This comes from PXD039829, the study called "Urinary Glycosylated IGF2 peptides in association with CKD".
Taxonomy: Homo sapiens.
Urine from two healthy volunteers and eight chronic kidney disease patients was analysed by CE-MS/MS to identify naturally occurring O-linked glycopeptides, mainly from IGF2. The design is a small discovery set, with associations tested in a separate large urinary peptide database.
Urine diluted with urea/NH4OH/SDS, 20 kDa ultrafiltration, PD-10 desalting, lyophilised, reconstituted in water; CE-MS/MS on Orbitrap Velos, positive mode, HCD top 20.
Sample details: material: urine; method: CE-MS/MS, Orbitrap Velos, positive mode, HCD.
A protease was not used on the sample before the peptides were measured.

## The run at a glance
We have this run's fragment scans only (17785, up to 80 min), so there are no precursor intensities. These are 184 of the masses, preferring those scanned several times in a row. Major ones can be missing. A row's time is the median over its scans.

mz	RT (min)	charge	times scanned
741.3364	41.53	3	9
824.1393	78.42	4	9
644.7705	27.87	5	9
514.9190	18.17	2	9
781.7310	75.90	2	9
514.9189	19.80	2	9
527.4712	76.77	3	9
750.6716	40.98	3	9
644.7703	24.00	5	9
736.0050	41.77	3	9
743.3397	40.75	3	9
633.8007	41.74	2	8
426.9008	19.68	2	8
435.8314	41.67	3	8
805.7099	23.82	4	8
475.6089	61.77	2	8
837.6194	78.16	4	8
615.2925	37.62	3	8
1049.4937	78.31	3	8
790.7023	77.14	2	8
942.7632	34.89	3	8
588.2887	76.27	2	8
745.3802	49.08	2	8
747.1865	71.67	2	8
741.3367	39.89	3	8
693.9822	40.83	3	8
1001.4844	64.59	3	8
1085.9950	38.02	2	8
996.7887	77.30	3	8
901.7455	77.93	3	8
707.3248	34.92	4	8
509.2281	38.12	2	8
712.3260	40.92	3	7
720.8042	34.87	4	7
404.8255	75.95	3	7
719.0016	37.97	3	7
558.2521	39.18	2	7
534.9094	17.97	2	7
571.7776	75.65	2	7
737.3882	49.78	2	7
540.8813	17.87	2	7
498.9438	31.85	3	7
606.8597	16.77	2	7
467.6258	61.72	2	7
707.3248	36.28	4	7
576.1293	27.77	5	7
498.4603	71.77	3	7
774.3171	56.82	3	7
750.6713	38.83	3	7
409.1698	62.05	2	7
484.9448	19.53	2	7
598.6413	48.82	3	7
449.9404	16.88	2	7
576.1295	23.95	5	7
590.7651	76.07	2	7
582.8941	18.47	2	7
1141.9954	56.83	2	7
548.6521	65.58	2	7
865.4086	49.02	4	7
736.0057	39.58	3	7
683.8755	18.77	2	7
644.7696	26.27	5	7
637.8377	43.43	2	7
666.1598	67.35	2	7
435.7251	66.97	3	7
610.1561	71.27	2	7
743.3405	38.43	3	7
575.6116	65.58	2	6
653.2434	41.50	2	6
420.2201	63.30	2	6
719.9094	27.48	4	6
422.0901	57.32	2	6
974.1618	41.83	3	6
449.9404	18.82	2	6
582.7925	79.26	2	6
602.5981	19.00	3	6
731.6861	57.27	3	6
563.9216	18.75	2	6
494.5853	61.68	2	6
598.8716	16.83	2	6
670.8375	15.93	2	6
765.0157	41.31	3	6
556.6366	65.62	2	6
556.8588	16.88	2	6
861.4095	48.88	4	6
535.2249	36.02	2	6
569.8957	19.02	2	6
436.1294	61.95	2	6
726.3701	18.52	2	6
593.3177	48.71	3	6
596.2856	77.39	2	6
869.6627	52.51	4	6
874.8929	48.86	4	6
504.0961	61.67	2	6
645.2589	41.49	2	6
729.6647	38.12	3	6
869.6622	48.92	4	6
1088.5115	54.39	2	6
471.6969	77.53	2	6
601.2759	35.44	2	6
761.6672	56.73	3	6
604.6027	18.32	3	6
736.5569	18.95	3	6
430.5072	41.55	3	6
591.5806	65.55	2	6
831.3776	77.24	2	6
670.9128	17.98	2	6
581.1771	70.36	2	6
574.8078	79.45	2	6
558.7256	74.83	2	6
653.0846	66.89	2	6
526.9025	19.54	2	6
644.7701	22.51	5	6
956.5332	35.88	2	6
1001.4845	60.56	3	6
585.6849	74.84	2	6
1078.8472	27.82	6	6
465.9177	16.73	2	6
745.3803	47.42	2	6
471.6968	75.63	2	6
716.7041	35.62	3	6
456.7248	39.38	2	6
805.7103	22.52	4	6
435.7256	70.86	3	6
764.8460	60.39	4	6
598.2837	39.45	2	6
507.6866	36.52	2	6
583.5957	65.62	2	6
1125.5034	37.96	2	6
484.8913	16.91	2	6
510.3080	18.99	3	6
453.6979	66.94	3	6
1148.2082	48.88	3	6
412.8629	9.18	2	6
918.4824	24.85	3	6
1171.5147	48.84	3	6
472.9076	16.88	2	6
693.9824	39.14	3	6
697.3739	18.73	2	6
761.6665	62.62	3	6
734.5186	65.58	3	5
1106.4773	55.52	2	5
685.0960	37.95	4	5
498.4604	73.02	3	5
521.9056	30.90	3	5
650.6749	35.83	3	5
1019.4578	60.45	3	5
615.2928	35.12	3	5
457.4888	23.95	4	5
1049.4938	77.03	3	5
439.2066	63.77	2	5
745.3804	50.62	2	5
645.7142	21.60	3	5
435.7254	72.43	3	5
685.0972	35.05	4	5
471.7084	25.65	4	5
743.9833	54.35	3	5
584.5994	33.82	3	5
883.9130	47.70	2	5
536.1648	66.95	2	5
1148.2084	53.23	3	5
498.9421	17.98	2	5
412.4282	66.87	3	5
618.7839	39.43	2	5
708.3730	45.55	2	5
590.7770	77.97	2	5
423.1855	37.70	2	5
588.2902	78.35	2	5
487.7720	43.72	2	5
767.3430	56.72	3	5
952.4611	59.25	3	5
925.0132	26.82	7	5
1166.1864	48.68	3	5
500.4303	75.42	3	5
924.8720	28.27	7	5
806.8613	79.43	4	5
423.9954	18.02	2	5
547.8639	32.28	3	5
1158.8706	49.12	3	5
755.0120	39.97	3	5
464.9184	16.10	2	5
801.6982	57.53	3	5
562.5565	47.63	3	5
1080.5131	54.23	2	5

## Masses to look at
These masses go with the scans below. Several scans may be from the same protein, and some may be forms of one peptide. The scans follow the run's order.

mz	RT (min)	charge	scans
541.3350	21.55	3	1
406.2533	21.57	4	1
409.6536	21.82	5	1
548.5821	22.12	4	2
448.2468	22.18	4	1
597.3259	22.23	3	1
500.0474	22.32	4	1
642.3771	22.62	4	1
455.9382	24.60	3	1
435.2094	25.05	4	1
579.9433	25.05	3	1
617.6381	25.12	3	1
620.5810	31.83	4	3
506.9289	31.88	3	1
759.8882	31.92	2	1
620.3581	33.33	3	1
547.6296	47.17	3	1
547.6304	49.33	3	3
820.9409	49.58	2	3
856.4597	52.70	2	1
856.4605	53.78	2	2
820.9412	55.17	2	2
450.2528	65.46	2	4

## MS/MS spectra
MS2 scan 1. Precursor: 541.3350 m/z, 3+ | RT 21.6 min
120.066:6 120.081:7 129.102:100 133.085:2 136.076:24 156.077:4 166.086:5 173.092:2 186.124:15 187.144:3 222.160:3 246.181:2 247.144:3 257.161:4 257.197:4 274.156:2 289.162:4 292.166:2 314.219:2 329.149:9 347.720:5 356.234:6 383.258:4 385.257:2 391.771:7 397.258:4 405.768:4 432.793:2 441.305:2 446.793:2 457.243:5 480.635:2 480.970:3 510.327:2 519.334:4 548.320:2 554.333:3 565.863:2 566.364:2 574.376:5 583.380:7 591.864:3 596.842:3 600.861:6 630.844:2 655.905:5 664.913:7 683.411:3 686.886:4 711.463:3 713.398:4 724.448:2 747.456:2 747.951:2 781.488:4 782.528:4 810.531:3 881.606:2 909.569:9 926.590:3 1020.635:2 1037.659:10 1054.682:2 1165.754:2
Fragment annotation:
166.086: y1 +F
329.149: y2 +Y
457.243: y3 +K
713.398: y6 +AGK
683.411: y12²⁺
747.456: y13²⁺ +K
257.197: b2 +KK
129.102: b2²⁺
711.463: b6
356.234: b6²⁺
810.531: b7 +V
405.768: b7²⁺
1037.659: b10 +VAG
519.334: b10²⁺
1165.754: b11 +K
583.380: b11²⁺
347.720: b6-NH3²⁺
397.258: b7-NH3²⁺
446.793: b8-NH3²⁺
1020.635: b10-NH3
510.327: b10-H2O²⁺
574.376: b11-H2O²⁺
186.124: int. GK
257.161: int. AGK
292.166: int. KY
314.219: int. GKK
385.257: int. AGKK
120.081: immonium F
136.076: immonium Y
747.951: y13²⁺+i
Interpretation: KKARVQVVAGKKYF
Match probability: 99%
From: Kininogen-1 (KNG1, P01042)

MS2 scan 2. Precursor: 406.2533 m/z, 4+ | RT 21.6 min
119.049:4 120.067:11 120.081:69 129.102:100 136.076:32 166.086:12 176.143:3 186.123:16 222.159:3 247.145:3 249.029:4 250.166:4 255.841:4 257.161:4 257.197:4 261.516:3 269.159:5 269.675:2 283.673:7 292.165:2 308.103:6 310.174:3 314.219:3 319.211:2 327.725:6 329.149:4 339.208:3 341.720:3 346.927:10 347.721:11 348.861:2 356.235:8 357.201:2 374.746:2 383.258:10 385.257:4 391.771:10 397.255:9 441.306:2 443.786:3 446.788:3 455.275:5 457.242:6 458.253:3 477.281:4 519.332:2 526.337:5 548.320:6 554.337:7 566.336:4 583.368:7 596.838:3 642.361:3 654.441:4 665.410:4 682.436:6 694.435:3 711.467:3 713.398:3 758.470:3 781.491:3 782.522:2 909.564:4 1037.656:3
Same neutral mass as scan 1, at another charge and at about the same time. Recurring here: scan 1's b6, b6²⁺, b10, b10²⁺, y1, y2, y3 and y6.
Fragment annotation:
166.086: y1 +F
329.149: y2 +Y
457.242: y3 +K
642.361: y5 +GK
713.398: y6 +A
357.201: y6²⁺
257.197: b2 +KK
129.102: b2²⁺
711.467: b6
356.235: b6²⁺
1037.656: b10
519.332: b10²⁺
694.435: b6-NH3
347.721: b6-NH3²⁺
397.255: b7-NH3²⁺
446.788: b8-NH3²⁺
186.123: int. GK
257.161: int. AGK
292.165: int. KY
314.219: int. GKK
385.257: int. AGKK
455.275: int. ARVQ
477.281: int. GKKY
120.081: immonium F
136.076: immonium Y
Interpretation: KKARVQVVAGKKYF
Match probability: 99%
From: Kininogen-1 (KNG1, P01042)

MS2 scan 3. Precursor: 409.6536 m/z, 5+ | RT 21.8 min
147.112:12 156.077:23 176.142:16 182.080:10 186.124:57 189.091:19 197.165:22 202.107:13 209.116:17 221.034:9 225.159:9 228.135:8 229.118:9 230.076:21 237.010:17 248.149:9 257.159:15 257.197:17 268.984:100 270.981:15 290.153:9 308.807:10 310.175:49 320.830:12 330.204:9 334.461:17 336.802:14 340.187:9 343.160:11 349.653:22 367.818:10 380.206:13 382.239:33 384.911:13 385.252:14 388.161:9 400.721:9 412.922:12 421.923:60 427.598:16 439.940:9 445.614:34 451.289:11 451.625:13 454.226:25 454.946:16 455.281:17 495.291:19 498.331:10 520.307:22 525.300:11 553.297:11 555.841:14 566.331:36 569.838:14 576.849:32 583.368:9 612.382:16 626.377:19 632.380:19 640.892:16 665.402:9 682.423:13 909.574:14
Fragment annotation:
182.080: y1 +Y
310.175: y2 +K
495.291: y4 +GK
248.149: y4²⁺
566.331: y5 +A
665.402: y6 +V
384.911: b10³⁺
640.892: b11²⁺ +Q
427.598: b11³⁺
225.159: b2-NH3
340.187: b3-NH3
454.226: b4-NH3
553.297: b5-NH3
632.380: b11-NH3²⁺
228.135: int. VAG
257.159: int. AGK
343.160: int. IDN
385.252: int. AGKK
Interpretation: KIDNVKKARVQVVAGKKY
Match probability: 90%
From: Kininogen-1 (KNG1, P01042)

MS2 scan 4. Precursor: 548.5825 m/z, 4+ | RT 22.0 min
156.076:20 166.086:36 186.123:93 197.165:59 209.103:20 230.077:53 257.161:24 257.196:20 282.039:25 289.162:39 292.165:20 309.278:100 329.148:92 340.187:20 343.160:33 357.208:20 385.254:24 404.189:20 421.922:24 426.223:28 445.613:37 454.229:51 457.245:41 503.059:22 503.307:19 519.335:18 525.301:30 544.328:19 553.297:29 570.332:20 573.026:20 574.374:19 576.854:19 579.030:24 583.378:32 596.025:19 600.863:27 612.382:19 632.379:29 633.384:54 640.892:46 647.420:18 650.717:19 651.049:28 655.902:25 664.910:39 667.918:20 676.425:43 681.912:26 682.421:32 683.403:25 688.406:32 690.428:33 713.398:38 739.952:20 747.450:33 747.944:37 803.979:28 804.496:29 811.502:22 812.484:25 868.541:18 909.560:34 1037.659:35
Compared with scan 3, this peptide measures about 147.07 Da heavier. Shared peaks include scan 3's b11²⁺. Moved by the same mass: scan 3's y1 to 329.148 (y2 here), y2 to 457.245 (y3 here), y5 to 713.398 (y6 here).
Fragment annotation:
166.086: y1 +F
329.148: y2 +Y
457.245: y3 +K
713.398: y6 +AGK
683.403: y12²⁺
747.450: y13²⁺ +K
811.502: y14²⁺ +K
612.382: y16³⁺ +NV
650.717: y17³⁺ +D
688.406: y18³⁺ +I
357.208: b3 +KID
570.332: b5 +NV
576.854: b10²⁺
640.892: b11²⁺ +Q
690.428: b12²⁺ +V
739.952: b13²⁺ +V
803.979: b15²⁺ +AG
579.030: b16³⁺ +K
340.187: b3-NH3
454.229: b4-NH3
553.297: b5-NH3
632.379: b11-NH3²⁺
681.912: b12-NH3²⁺
544.328: p-NH3⁴⁺
257.161: int. AGK
343.160: int. IDN
385.254: int. AGKK
651.049: y17³⁺+i
Interpretation: KIDNVKKARVQVVAGKKYF
Match probability: 99%
From: Kininogen-1 (KNG1, P01042)

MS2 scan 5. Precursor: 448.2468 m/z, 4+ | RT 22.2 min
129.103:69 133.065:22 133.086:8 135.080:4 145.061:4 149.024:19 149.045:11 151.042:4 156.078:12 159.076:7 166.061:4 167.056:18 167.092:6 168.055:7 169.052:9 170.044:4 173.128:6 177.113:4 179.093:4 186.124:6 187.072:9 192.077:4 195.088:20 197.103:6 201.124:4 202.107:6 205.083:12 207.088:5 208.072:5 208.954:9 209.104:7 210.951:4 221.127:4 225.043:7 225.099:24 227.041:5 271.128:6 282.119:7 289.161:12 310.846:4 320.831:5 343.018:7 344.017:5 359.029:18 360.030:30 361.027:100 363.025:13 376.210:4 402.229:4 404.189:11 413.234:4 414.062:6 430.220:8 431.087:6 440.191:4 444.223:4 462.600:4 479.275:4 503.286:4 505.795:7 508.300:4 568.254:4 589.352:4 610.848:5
Fragment annotation:
205.083: y2 +DA
503.286: y5 +KVA
413.234: y8²⁺ +HGK
505.795: y10²⁺ +KG
201.124: b2 +LS
187.072: y2-H2O
610.848: y12-NH3²⁺
173.128: a2
Interpretation: LSHGSAQVKGHGKKVADA
Match probability: 90%
From: Hemoglobin subunit alpha (HBA1, P69905) (or a close relative)

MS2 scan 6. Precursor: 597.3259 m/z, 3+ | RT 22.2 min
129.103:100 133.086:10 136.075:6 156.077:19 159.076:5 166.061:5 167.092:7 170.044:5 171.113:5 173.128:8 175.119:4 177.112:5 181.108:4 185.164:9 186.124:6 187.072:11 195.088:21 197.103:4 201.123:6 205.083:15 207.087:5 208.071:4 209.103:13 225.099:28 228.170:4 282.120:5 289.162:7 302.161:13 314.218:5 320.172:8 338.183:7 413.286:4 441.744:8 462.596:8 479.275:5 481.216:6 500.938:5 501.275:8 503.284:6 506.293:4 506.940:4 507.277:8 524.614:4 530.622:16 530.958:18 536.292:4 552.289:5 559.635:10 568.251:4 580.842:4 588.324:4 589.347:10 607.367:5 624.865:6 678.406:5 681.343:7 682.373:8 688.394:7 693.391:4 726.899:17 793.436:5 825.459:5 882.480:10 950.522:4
The same neutral mass as scan 5, in a different charge state and at about the same time. Recurring here: that scan's b2, y2 and y5.
Fragment annotation:
205.083: y2 +DA
503.284: y5 +KVA
688.394: y7 +GK
825.459: y8 +H
882.480: y9 +G
441.744: y9²⁺
726.899: y15²⁺
530.622: y16³⁺ +H
559.635: y17³⁺ +S
201.123: b2 +LS
338.183: b3 +H
187.072: y2-H2O
320.172: b3-H2O
173.128: a2
282.120: int. SHG
314.218: int. GKK
413.286: int. GKKV
530.958: y16³⁺+i
Interpretation: LSHGSAQVKGHGKKVADA
Match probability: 90%
From: Hemoglobin subunit alpha (HBA1, P69905) (or a close relative)

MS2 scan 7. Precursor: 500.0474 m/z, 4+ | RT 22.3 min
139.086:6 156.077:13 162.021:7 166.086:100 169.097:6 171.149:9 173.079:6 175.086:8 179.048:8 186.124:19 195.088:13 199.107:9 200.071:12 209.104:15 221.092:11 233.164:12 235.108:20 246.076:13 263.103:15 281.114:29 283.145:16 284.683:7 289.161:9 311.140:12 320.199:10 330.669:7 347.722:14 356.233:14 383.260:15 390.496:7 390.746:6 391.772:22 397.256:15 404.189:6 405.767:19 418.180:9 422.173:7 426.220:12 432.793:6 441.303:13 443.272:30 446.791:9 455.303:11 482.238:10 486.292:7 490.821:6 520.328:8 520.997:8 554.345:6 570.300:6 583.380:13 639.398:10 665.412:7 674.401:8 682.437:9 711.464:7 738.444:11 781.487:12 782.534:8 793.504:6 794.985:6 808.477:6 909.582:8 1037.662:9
Relative to scan 2, this peptide measures about 375.18 Da heavier. The peaks in common include scan 2's b6, b6²⁺, b10 and y1.
Fragment annotation:
166.086: y1 +F
281.114: y2 +D
711.464: b6
356.233: b6²⁺
405.767: b7²⁺ +V
455.303: b8²⁺ +V
490.821: b9²⁺ +A
1037.662: b10 +G
583.380: b11²⁺ +K
263.103: y2-H2O
347.722: b6-NH3²⁺
793.504: b7-NH3
397.256: b7-NH3²⁺
446.791: b8-NH3²⁺
Interpretation: KKARVQVVAGKKYFIDF
Match probability: 99%
From: Kininogen-1 (KNG1, P01042)

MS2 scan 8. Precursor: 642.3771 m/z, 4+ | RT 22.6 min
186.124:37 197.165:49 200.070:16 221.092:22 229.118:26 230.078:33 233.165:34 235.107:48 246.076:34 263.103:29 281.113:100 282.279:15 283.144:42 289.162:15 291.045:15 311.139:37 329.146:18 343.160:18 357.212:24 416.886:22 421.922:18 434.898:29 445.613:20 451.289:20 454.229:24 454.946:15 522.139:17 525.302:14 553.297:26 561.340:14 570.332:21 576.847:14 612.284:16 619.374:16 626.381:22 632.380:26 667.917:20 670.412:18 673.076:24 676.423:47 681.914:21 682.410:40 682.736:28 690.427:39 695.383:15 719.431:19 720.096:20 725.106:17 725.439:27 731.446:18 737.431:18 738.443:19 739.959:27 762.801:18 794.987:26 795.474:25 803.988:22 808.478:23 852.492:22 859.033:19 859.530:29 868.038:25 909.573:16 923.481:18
Against scan 4, this peptide measures about 375.18 Da heavier. The peaks in common include scan 4's b3, b5, b12²⁺, b13²⁺ and b15²⁺. Moved by the same mass, divided by the ion's charge: that scan's y16³⁺ to 737.431 (y19³⁺ here).
Fragment annotation:
281.113: y2 +DF
737.431: y19³⁺
357.212: b3 +KID
570.332: b5 +NV
690.427: b12²⁺
739.959: b13²⁺ +V
803.988: b15²⁺ +AG
868.038: b16²⁺ +K
725.106: b19³⁺ +KYF
762.801: b20³⁺ +I
263.103: y2-H2O
454.229: b4-NH3
553.297: b5-NH3
632.380: b11-NH3²⁺
681.914: b12-NH3²⁺
731.446: b13-NH3²⁺
794.987: b15-H2O²⁺
795.474: b15-NH3²⁺
859.033: b16-H2O²⁺
859.530: b16-NH3²⁺
329.146: int. DNV
343.160: int. IDN
725.439: b19³⁺+i
Interpretation: KIDNVKKARVQVVAGKKYFIDF
Match probability: 90%
From: Kininogen-1 (KNG1, P01042)

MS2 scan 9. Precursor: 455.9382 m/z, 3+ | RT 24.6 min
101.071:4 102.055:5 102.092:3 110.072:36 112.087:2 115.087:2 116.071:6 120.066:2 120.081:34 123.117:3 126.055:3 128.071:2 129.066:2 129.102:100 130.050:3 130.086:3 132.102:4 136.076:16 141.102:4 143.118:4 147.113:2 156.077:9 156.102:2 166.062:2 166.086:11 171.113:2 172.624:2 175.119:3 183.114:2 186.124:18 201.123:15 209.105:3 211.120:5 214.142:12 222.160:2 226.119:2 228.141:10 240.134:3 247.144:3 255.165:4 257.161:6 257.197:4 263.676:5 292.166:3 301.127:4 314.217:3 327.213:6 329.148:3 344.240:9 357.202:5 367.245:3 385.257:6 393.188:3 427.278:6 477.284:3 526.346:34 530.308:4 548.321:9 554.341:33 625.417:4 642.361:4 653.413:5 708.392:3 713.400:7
Compared with scan 1, the neutral mass is about 256.19 Da lighter. Shared peaks include scan 1's y1, y2 and y6. Moved by the same mass, divided by the ion's charge: scan 1's b6²⁺ to 228.141 (b4²⁺ here), b7 to 554.341 (b5 here).
Fragment annotation:
166.086: y1 +F
329.148: y2 +Y
642.361: y5 +GKK
713.400: y6 +A
357.202: y6²⁺
327.213: b3 +ARV
228.141: b4²⁺ +Q
554.341: b5 +V
653.413: b6 +V
211.120: b2-NH3
526.346: a5
625.417: a6
257.161: int. AGK
314.217: int. GKK
385.257: int. AGKK
477.284: int. GKKY
101.071: immonium Q
112.087: immonium R-NH3
120.081: immonium F
136.076: immonium Y
Interpretation: ARVQVVAGKKYF
Match probability: 99%
From: Kininogen-1 (KNG1, P01042)

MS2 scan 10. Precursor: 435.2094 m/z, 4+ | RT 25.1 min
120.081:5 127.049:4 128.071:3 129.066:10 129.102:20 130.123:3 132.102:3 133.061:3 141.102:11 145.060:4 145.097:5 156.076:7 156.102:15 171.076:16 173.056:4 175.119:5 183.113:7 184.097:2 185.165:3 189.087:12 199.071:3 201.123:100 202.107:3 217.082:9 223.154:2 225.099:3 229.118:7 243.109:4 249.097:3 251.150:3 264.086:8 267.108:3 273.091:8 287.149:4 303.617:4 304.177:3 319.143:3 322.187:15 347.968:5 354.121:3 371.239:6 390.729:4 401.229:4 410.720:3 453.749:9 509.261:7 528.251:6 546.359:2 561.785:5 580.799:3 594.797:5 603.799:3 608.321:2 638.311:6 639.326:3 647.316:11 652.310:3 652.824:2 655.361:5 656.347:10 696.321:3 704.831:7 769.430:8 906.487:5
Fragment annotation:
243.109: y2 +HS
528.251: y4 +RE
656.347: y5 +K
769.430: y6 +L
906.487: y7 +H
453.749: y7²⁺
561.785: y9²⁺ +SE
647.316: y11²⁺ +GN
704.831: y12²⁺ +D
229.118: b2 +DI
225.099: y2-H2O
639.326: y5-NH3
509.261: y8-H2O²⁺
638.311: y11-H2O²⁺
696.321: y12-NH3²⁺
201.123: a2
145.060: int. DG-CO
173.056: int. DG
189.087: int. TD-CO
199.071: int. TD-H2O
217.082: int. TD
223.154: int. HL-CO
249.097: int. EH-H2O
251.150: int. HL
267.108: int. EH
Interpretation: DITDGNSEHLKREHS
Match probability: 99%
From: Vesicular integral-membrane protein VIP36 (LMAN2, Q12907)

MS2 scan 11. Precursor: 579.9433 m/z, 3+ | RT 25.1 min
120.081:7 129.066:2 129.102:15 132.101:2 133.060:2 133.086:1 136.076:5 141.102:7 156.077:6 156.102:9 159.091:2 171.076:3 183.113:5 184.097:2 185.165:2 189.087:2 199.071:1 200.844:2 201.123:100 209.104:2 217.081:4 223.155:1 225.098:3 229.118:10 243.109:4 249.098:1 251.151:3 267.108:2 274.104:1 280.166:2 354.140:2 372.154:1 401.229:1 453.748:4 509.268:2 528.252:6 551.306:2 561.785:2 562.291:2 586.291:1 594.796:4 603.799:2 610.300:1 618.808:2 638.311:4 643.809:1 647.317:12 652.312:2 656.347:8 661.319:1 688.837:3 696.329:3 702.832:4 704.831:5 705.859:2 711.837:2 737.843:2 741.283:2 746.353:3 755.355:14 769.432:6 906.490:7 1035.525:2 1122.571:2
The same neutral mass as scan 10, at another charge and at about the same time. Shared peaks include that scan's y4, y5, y6, y7, y7²⁺, y9²⁺, y11²⁺ and y12²⁺.
Fragment annotation:
243.109: y2 +HS
372.154: y3 +E
528.252: y4 +R
656.347: y5 +K
769.432: y6 +L
906.490: y7 +H
453.748: y7²⁺
1035.525: y8 +E
1122.571: y9 +S
561.785: y9²⁺
618.808: y10²⁺ +N
647.317: y11²⁺ +G
704.831: y12²⁺ +D
755.355: y13²⁺ +T
229.118: b2 +DI
225.098: y2-H2O
354.140: y3-H2O
509.268: y8-H2O²⁺
638.311: y11-H2O²⁺
746.353: y13-H2O²⁺
201.123: a2
189.087: int. TD-CO
199.071: int. TD-H2O
217.081: int. TD
223.155: int. HL-CO
249.098: int. EH-H2O
251.151: int. HL
267.108: int. EH
274.104: int. TDG
551.306: int. KREH
562.291: y9²⁺+i
Interpretation: DITDGNSEHLKREHS
Match probability: 99%
From: Vesicular integral-membrane protein VIP36 (LMAN2, Q12907)

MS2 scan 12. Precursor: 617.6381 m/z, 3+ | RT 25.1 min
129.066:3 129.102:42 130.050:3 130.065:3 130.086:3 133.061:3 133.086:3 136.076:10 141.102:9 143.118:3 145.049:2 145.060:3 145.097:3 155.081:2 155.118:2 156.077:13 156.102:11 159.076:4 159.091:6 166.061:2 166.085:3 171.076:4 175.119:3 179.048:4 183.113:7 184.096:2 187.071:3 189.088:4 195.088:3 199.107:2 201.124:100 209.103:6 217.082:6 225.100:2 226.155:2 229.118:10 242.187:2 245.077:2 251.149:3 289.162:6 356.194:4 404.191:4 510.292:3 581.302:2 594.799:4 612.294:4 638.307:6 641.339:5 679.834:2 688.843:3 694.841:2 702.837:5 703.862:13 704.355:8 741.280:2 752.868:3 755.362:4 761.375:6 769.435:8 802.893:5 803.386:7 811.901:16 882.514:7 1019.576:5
Relative to scan 10, the neutral mass is about 113.08 Da heavier. Recurring here: scan 10's b2. Shifted by that mass: that scan's y2 to 356.194 (y3 here), y4 to 641.339 (y5 here), y5 to 769.435 (y6 here), y6 to 882.514 (y7 here), y7 to 1019.576 (y8 here).
Fragment annotation:
356.194: y3 +HSL
641.339: y5 +RE
769.435: y6 +K
882.514: y7 +L
1019.576: y8 +H
510.292: y8²⁺
703.862: y12²⁺
761.375: y13²⁺ +D
811.901: y14²⁺ +T
229.118: b2 +DI
752.868: y13-NH3²⁺
802.893: y14-H2O²⁺
803.386: y14-NH3²⁺
201.124: a2
189.088: int. TD-CO
217.082: int. TD
225.100: int. HS
242.187: int. LK
251.149: int. HL
Interpretation: DITDGNSEHLKREHSL
Match probability: 99%
From: Vesicular integral-membrane protein VIP36 (LMAN2, Q12907)

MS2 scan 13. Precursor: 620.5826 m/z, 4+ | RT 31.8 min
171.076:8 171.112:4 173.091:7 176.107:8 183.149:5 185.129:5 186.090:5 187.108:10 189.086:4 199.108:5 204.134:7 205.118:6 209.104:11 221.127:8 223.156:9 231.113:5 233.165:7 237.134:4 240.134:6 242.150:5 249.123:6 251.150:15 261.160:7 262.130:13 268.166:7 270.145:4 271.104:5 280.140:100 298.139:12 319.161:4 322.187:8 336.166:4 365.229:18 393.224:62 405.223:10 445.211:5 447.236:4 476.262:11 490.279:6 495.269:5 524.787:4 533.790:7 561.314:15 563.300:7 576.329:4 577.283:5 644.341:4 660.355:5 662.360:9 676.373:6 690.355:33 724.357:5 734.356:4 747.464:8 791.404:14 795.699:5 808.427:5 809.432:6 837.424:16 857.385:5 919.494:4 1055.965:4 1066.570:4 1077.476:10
Fragment annotation:
205.118: y2 +VS
1066.570: y10
533.790: y10²⁺
280.140: b3 +AAH
393.224: b4 +L
490.279: b5 +P
561.314: b6 +A
690.355: b7 +E
837.424: b8 +F
187.108: y2-H2O
524.787: y10-H2O²⁺
262.130: b3-H2O
365.229: a4
662.360: a7
809.432: a8
171.112: int. AV
185.129: int. LA
199.108: int. TP
209.104: int. AH
221.127: int. FT-CO
223.156: int. HL-CO
231.113: int. FT-H2O
233.165: int. FL-CO
237.134: int. VH
249.123: int. FT
251.150: int. HL
261.160: int. FL
268.166: int. PAV
270.145: int. TPA
298.139: int. PAE
322.187: int. AHL
405.223: int. PAVH
445.211: int. PAEF
476.262: int. PAVHA
Interpretation: AAHLPAEFTPAVHASLDKFLASVS
Match probability: 90%
From: Hemoglobin subunit alpha (HBA1, P69905) (or a close relative)

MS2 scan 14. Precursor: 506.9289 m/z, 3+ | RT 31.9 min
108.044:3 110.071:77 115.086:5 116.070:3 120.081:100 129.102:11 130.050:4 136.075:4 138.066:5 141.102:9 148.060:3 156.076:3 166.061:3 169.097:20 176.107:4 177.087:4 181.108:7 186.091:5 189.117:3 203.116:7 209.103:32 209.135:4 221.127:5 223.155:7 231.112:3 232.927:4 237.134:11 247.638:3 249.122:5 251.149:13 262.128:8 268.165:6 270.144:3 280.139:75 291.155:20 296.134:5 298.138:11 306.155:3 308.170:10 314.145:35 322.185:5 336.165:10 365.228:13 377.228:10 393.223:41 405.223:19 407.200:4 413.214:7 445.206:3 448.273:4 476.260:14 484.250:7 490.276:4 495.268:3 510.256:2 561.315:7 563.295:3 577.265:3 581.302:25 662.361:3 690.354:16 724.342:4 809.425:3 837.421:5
Compared with scan 13, this peptide measures about 960.54 Da lighter. Shared peaks include scan 13's b3, b4, b5, b6, b7 and b8.
Fragment annotation:
177.087: y2 +AS
314.145: y3 +H
413.214: y4 +V
484.250: y5 +A
581.302: y6 +P
291.155: y6²⁺
280.139: b3 +AAH
393.223: b4 +L
490.276: b5 +P
561.315: b6 +A
690.354: b7 +E
837.421: b8 +F
296.134: y3-H2O
563.295: y6-H2O
262.128: b3-H2O
115.086: a2
365.228: a4
662.361: a7
809.425: a8
141.102: int. PA-CO
169.097: int. PA
181.108: int. AH-CO
209.103: int. AH
221.127: int. FT-CO
223.155: int. HL-CO
231.112: int. FT-H2O
237.134: int. VH
249.122: int. FT
251.149: int. HL
268.165: int. PAV
270.144: int. TPA
298.138: int. PAE
308.170: int. AVH
322.185: int. AHL
405.223: int. PAVH
445.206: int. PAEF
476.260: int. PAVHA
110.071: immonium H
120.081: immonium F
Interpretation: AAHLPAEFTPAVHAS
Match probability: 99%
From: Hemoglobin subunit alpha (HBA1, P69905) (or a close relative)

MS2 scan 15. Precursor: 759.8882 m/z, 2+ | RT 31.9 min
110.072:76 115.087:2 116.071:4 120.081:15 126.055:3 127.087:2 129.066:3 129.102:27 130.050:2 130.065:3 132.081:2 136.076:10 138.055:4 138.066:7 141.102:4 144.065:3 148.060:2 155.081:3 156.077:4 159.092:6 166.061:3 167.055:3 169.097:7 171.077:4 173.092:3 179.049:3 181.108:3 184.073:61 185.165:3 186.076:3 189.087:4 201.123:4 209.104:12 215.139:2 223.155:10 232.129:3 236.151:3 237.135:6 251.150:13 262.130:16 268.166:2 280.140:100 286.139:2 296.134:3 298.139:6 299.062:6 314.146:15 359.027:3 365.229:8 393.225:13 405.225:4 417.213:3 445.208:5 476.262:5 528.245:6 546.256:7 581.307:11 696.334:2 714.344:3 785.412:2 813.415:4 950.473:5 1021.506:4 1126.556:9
Same neutral mass as scan 14, in a different charge state and at about the same time. Recurring here: scan 14's b3, b4, y3 and y6.
Fragment annotation:
314.146: y3 +HAS
581.307: y6 +PAV
1126.556: y11
280.140: b3 +AAH
393.225: b4 +L
296.134: y3-H2O
262.130: b3-H2O
115.087: a2
365.229: a4
141.102: int. PA-CO
169.097: int. PA
181.108: int. AH-CO
209.104: int. AH
223.155: int. HL-CO
237.135: int. VH
251.150: int. HL
268.166: int. PAV
298.139: int. PAE
405.225: int. PAVH
417.213: int. FTPA
445.208: int. PAEF
476.262: int. PAVHA
546.256: int. PAEFT
110.072: immonium H
120.081: immonium F
Interpretation: AAHLPAEFTPAVHAS
Match probability: 90%
From: Hemoglobin subunit alpha (HBA1, P69905) (or a close relative)

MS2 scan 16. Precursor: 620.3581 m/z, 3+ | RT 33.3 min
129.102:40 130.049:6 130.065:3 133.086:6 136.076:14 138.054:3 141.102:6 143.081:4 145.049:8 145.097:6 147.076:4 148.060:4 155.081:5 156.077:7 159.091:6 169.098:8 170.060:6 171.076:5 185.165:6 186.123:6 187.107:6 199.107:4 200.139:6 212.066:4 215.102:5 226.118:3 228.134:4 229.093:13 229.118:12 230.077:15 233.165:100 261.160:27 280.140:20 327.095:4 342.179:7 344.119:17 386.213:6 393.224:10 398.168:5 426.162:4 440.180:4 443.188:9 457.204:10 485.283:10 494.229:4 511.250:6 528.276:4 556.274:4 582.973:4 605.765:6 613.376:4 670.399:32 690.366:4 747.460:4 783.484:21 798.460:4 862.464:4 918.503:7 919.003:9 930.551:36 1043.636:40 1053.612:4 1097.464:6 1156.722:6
Fragment annotation:
386.213: y3 +NRP
485.283: y4 +V
613.376: y5 +K
670.399: y6 +G
783.484: y7 +L
930.551: y8 +F
1043.636: y9 +L
1156.722: y10 +I
261.160: b2 +FI
233.165: a2
186.123: int. GK
187.107: int. VD-CO
200.139: int. NI-CO
215.102: int. VD
228.134: int. NI
229.093: int. NN
230.077: int. DN
342.179: int. NNI
344.119: int. DNN
443.188: int. VDNN
457.204: int. DNNI
Interpretation: FIVDNNILFLGKVNRP
Match probability: 99%
From: Plasma serine protease inhibitor (SERPINA5, P05154)

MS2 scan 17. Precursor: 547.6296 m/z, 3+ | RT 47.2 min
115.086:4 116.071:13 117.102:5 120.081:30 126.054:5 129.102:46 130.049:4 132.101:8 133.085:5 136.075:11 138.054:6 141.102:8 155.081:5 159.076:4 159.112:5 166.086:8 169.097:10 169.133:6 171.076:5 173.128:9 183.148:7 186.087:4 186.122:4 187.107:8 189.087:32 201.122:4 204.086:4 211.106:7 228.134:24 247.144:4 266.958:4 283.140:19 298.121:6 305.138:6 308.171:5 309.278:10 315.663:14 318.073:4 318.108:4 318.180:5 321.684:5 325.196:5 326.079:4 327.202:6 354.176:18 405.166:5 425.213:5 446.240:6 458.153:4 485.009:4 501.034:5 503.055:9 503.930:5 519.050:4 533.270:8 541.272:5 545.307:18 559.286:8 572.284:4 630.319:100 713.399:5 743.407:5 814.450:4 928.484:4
Fragment annotation:
533.270: y5
630.319: y6 +P
315.663: y6²⁺
743.407: y7 +L
814.450: y8 +A
928.484: y9 +N
228.134: b2 +VQ
327.202: b3 +V
545.307: b5 +FA
713.399: b7 +PA
211.106: b2-NH3
283.140: int. PAN
318.180: int. VFA
325.196: int. PAR
354.176: int. APAN
446.240: int. QVFA
541.272: int. PARSE
120.081: immonium F
Interpretation: VQVFAPANALPARSEA
Match probability: 99%
From: Phosphoinositide-3-kinase-interacting protein 1 (PIK3IP1, Q96FE7)

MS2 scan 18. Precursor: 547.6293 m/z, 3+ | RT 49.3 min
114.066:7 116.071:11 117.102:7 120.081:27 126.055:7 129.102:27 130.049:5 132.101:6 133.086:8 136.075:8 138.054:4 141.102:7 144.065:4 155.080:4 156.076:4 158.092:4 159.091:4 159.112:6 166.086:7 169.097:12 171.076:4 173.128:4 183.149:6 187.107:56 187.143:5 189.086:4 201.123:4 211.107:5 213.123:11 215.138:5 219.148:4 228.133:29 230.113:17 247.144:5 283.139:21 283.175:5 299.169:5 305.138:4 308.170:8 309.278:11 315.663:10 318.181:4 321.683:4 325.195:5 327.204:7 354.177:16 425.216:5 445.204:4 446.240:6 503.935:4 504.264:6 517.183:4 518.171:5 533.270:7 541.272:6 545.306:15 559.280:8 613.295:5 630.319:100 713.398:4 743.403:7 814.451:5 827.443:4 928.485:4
The same precursor as scan 17, but 2 min later. Shared peaks include that scan's b5, b7, y5, y6, y6²⁺, y7, y8 and y9.
Fragment annotation:
533.270: y5
630.319: y6 +P
315.663: y6²⁺
743.403: y7 +L
814.451: y8 +A
928.485: y9 +N
228.133: b2 +VQ
327.204: b3 +V
545.306: b5 +FA
713.398: b7 +PA
827.443: b8 +N
445.204: y4-NH3
613.295: y6-NH3
211.107: b2-NH3
283.139: int. PAN
299.169: int. NAL
318.181: int. VFA
325.195: int. PAR
354.177: int. APAN
446.240: int. QVFA
541.272: int. PARSE
120.081: immonium F
Interpretation: VQVFAPANALPARSEA
Match probability: 99%
From: Phosphoinositide-3-kinase-interacting protein 1 (PIK3IP1, Q96FE7)

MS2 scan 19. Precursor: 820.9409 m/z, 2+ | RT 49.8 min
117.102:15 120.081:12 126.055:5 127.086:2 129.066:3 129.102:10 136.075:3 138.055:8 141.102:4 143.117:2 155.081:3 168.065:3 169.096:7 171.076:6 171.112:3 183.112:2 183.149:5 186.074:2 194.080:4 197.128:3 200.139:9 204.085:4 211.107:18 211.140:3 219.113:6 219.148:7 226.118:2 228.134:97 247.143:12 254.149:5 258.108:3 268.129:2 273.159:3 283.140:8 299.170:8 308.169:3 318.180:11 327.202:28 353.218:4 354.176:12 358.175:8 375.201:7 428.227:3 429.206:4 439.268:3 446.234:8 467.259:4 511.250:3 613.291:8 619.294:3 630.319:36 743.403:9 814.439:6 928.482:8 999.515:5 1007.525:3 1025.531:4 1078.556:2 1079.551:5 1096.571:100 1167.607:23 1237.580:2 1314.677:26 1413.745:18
The same neutral mass as scan 17, at another charge, but 3 min later. Recurring here: that scan's b2, b3, y6, y7, y8 and y9.
Fragment annotation:
630.319: y6
743.403: y7 +L
814.439: y8 +A
928.482: y9 +N
999.515: y10 +A
1096.571: y11 +P
1167.607: y12 +A
1314.677: y13 +F
1413.745: y14 +V
228.134: b2 +VQ
327.202: b3 +V
613.291: y6-NH3
1078.556: y11-H2O
1079.551: y11-NH3
211.107: b2-NH3
200.139: a2
141.102: int. AP-CO
169.096: int. AP
219.113: int. FA
219.148: int. VF-CO
247.143: int. VF
283.140: int. PAN
299.170: int. NAL
318.180: int. VFA
353.218: int. ALPA
354.176: int. APAN
375.201: int. QVF
467.259: int. PANAL
120.081: immonium F
Interpretation: VQVFAPANALPARSEA
Match probability: 99%
From: Phosphoinositide-3-kinase-interacting protein 1 (PIK3IP1, Q96FE7)

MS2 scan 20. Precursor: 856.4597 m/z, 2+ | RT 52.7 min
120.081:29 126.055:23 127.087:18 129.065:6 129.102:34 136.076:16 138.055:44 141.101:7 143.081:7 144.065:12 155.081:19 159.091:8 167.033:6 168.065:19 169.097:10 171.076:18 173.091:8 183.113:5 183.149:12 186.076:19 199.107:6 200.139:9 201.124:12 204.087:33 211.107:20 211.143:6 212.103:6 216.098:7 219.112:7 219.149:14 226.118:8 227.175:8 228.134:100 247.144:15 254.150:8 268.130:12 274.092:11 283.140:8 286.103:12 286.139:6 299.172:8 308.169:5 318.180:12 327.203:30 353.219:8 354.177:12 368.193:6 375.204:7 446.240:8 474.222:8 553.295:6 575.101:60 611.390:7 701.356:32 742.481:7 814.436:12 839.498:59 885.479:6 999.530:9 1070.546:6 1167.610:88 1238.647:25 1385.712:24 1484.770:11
Compared with scan 19, the neutral mass is about 71.04 Da heavier. Shared peaks include that scan's b2 and b3. Moved by the same mass: that scan's y6 to 701.356 (y7 here), y7 to 814.436 (y8 here), y8 to 885.479 (y9 here), y9 to 999.530 (y10 here), y10 to 1070.546 (y11 here).
Fragment annotation:
701.356: y7
814.436: y8 +L
885.479: y9 +A
999.530: y10 +N
1070.546: y11 +A
1167.610: y12 +P
1238.647: y13 +A
1385.712: y14 +F
1484.770: y15 +V
228.134: b2 +VQ
327.203: b3 +V
143.081: y2-H2O
211.107: b2-NH3
200.139: a2
283.140: int. PAN
299.172: int. NAL
318.180: int. VFA
353.219: int. ALPA
354.177: int. APAN
375.204: int. QVF
446.240: int. QVFA
120.081: immonium F
Interpretation: VQVFAPANALPARSEAA
Match probability: 99%
From: Phosphoinositide-3-kinase-interacting protein 1 (PIK3IP1, Q96FE7)

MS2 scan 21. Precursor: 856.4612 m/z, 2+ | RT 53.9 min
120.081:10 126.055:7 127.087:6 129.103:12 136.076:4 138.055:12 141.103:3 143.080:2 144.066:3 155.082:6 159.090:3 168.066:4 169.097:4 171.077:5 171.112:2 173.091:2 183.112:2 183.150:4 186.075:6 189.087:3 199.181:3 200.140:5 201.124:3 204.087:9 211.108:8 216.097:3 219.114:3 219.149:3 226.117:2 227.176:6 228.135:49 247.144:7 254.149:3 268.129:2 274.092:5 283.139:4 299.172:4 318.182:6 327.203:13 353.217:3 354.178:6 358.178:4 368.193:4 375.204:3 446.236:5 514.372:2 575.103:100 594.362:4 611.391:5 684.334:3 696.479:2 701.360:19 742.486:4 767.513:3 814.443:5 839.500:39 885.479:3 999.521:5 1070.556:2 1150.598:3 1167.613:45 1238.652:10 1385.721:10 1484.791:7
Same precursor as scan 20. Recurring here: that scan's y8, y9, y10, y11, y12, y13, y14 and y15.
Fragment annotation:
701.360: y7
814.443: y8 +L
885.479: y9 +A
999.521: y10 +N
1070.556: y11 +A
1167.613: y12 +P
1238.652: y13 +A
1385.721: y14 +F
1484.791: y15 +V
228.135: b2 +VQ
327.203: b3 +V
143.080: y2-H2O
684.334: y7-NH3
211.108: b2-NH3
200.140: a2
283.139: int. PAN
299.172: int. NAL
318.182: int. VFA
353.217: int. ALPA
354.178: int. APAN
375.204: int. QVF
120.081: immonium F
Interpretation: VQVFAPANALPARSEAA
Match probability: 99%
From: Phosphoinositide-3-kinase-interacting protein 1 (PIK3IP1, Q96FE7)

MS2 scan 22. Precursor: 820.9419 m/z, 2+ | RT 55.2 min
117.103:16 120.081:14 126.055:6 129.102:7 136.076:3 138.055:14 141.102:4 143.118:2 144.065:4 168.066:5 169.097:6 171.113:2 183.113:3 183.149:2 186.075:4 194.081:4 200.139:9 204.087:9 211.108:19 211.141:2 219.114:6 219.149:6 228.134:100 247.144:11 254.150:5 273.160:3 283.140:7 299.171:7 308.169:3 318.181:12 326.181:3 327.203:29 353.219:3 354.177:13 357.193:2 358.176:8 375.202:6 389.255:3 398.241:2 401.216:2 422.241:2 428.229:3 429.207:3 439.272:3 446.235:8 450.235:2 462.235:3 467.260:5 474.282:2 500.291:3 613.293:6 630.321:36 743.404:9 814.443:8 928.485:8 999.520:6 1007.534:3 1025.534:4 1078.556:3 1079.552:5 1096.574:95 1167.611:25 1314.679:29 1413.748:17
Same precursor as scan 19, but 6 min later. The peaks in common include scan 19's y7, y8, y9, y10, y11, y12, y13 and y14.
Fragment annotation:
462.235: y4
630.321: y6 +PA
743.404: y7 +L
814.443: y8 +A
928.485: y9 +N
999.520: y10 +A
1096.574: y11 +P
1167.611: y12 +A
1314.679: y13 +F
1413.748: y14 +V
228.134: b2 +VQ
327.203: b3 +V
613.293: y6-NH3
1078.556: y11-H2O
1079.552: y11-NH3
211.108: b2-NH3
200.139: a2
141.102: int. AP-CO
169.097: int. AP
219.114: int. FA
219.149: int. VF-CO
247.144: int. VF
283.140: int. PAN
299.171: int. NAL
318.181: int. VFA
353.219: int. ALPA
354.177: int. APAN
375.202: int. QVF
467.260: int. PANAL
120.081: immonium F
Interpretation: VQVFAPANALPARSEA
Match probability: 99%
From: Phosphoinositide-3-kinase-interacting protein 1 (PIK3IP1, Q96FE7)

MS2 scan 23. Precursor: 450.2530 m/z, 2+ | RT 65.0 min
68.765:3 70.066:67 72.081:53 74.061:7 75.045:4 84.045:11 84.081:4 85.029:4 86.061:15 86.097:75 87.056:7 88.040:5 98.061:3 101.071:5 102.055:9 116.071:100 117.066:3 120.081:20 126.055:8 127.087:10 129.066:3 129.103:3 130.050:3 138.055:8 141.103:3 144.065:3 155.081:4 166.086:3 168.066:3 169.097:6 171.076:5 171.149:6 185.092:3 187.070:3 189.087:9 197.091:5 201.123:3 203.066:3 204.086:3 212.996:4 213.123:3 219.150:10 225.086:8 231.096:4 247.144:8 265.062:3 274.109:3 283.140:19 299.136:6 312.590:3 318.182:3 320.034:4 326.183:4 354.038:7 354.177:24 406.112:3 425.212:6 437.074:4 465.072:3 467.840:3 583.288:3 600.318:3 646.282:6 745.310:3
Fragment annotation: no assignments
Interpretation: not identified

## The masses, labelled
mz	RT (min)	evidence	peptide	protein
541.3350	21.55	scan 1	KKARVQVVAGKKYF	KNG1
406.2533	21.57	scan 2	KKARVQVVAGKKYF	KNG1
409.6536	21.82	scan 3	KIDNVKKARVQVVAGKKY	KNG1
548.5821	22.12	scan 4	KIDNVKKARVQVVAGKKYF	KNG1
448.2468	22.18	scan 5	LSHGSAQVKGHGKKVADA	HBA1 (or a close relative)
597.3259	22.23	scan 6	LSHGSAQVKGHGKKVADA	HBA1 (or a close relative)
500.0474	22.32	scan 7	KKARVQVVAGKKYFIDF	KNG1
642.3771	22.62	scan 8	KIDNVKKARVQVVAGKKYFIDF	KNG1
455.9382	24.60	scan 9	ARVQVVAGKKYF	KNG1
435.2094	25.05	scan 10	DITDGNSEHLKREHS	LMAN2
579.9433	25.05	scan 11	DITDGNSEHLKREHS	LMAN2
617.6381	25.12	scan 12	DITDGNSEHLKREHSL	LMAN2
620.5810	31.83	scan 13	AAHLPAEFTPAVHASLDKFLASVS	HBA1 (or a close relative)
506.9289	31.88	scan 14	AAHLPAEFTPAVHAS	HBA1 (or a close relative)
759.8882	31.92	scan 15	AAHLPAEFTPAVHAS	HBA1 (or a close relative)
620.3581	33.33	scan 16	FIVDNNILFLGKVNRP	SERPINA5
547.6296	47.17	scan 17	VQVFAPANALPARSEA	PIK3IP1
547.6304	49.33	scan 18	VQVFAPANALPARSEA	PIK3IP1
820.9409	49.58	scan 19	VQVFAPANALPARSEA	PIK3IP1
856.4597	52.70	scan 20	VQVFAPANALPARSEAA	PIK3IP1
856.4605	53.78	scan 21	VQVFAPANALPARSEAA	PIK3IP1
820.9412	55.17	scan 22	VQVFAPANALPARSEA	PIK3IP1
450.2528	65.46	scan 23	unknown	-

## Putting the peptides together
- Scans 1, 2, 3, 4, 7, 8 and 9: 6 peptides of Kininogen-1 (KNG1, P01042). These scans cover residues 300-321 of its 644 residues.
- Scans 5, 6, 13, 14 and 15: 3 peptides of Hemoglobin subunit alpha (HBA1, P69905). These scans cover residues 49-66 and 111-134 of its 142 residues.
- Scans 10, 11 and 12: 2 peptides of Vesicular integral-membrane protein VIP36 (LMAN2, Q12907). These scans cover residues 45-60 of its 356 residues.
- Scans 17, 18, 19, 20, 21 and 22: 2 peptides of Phosphoinositide-3-kinase-interacting protein 1 (PIK3IP1, Q96FE7). These scans cover residues 128-144 of its 263 residues.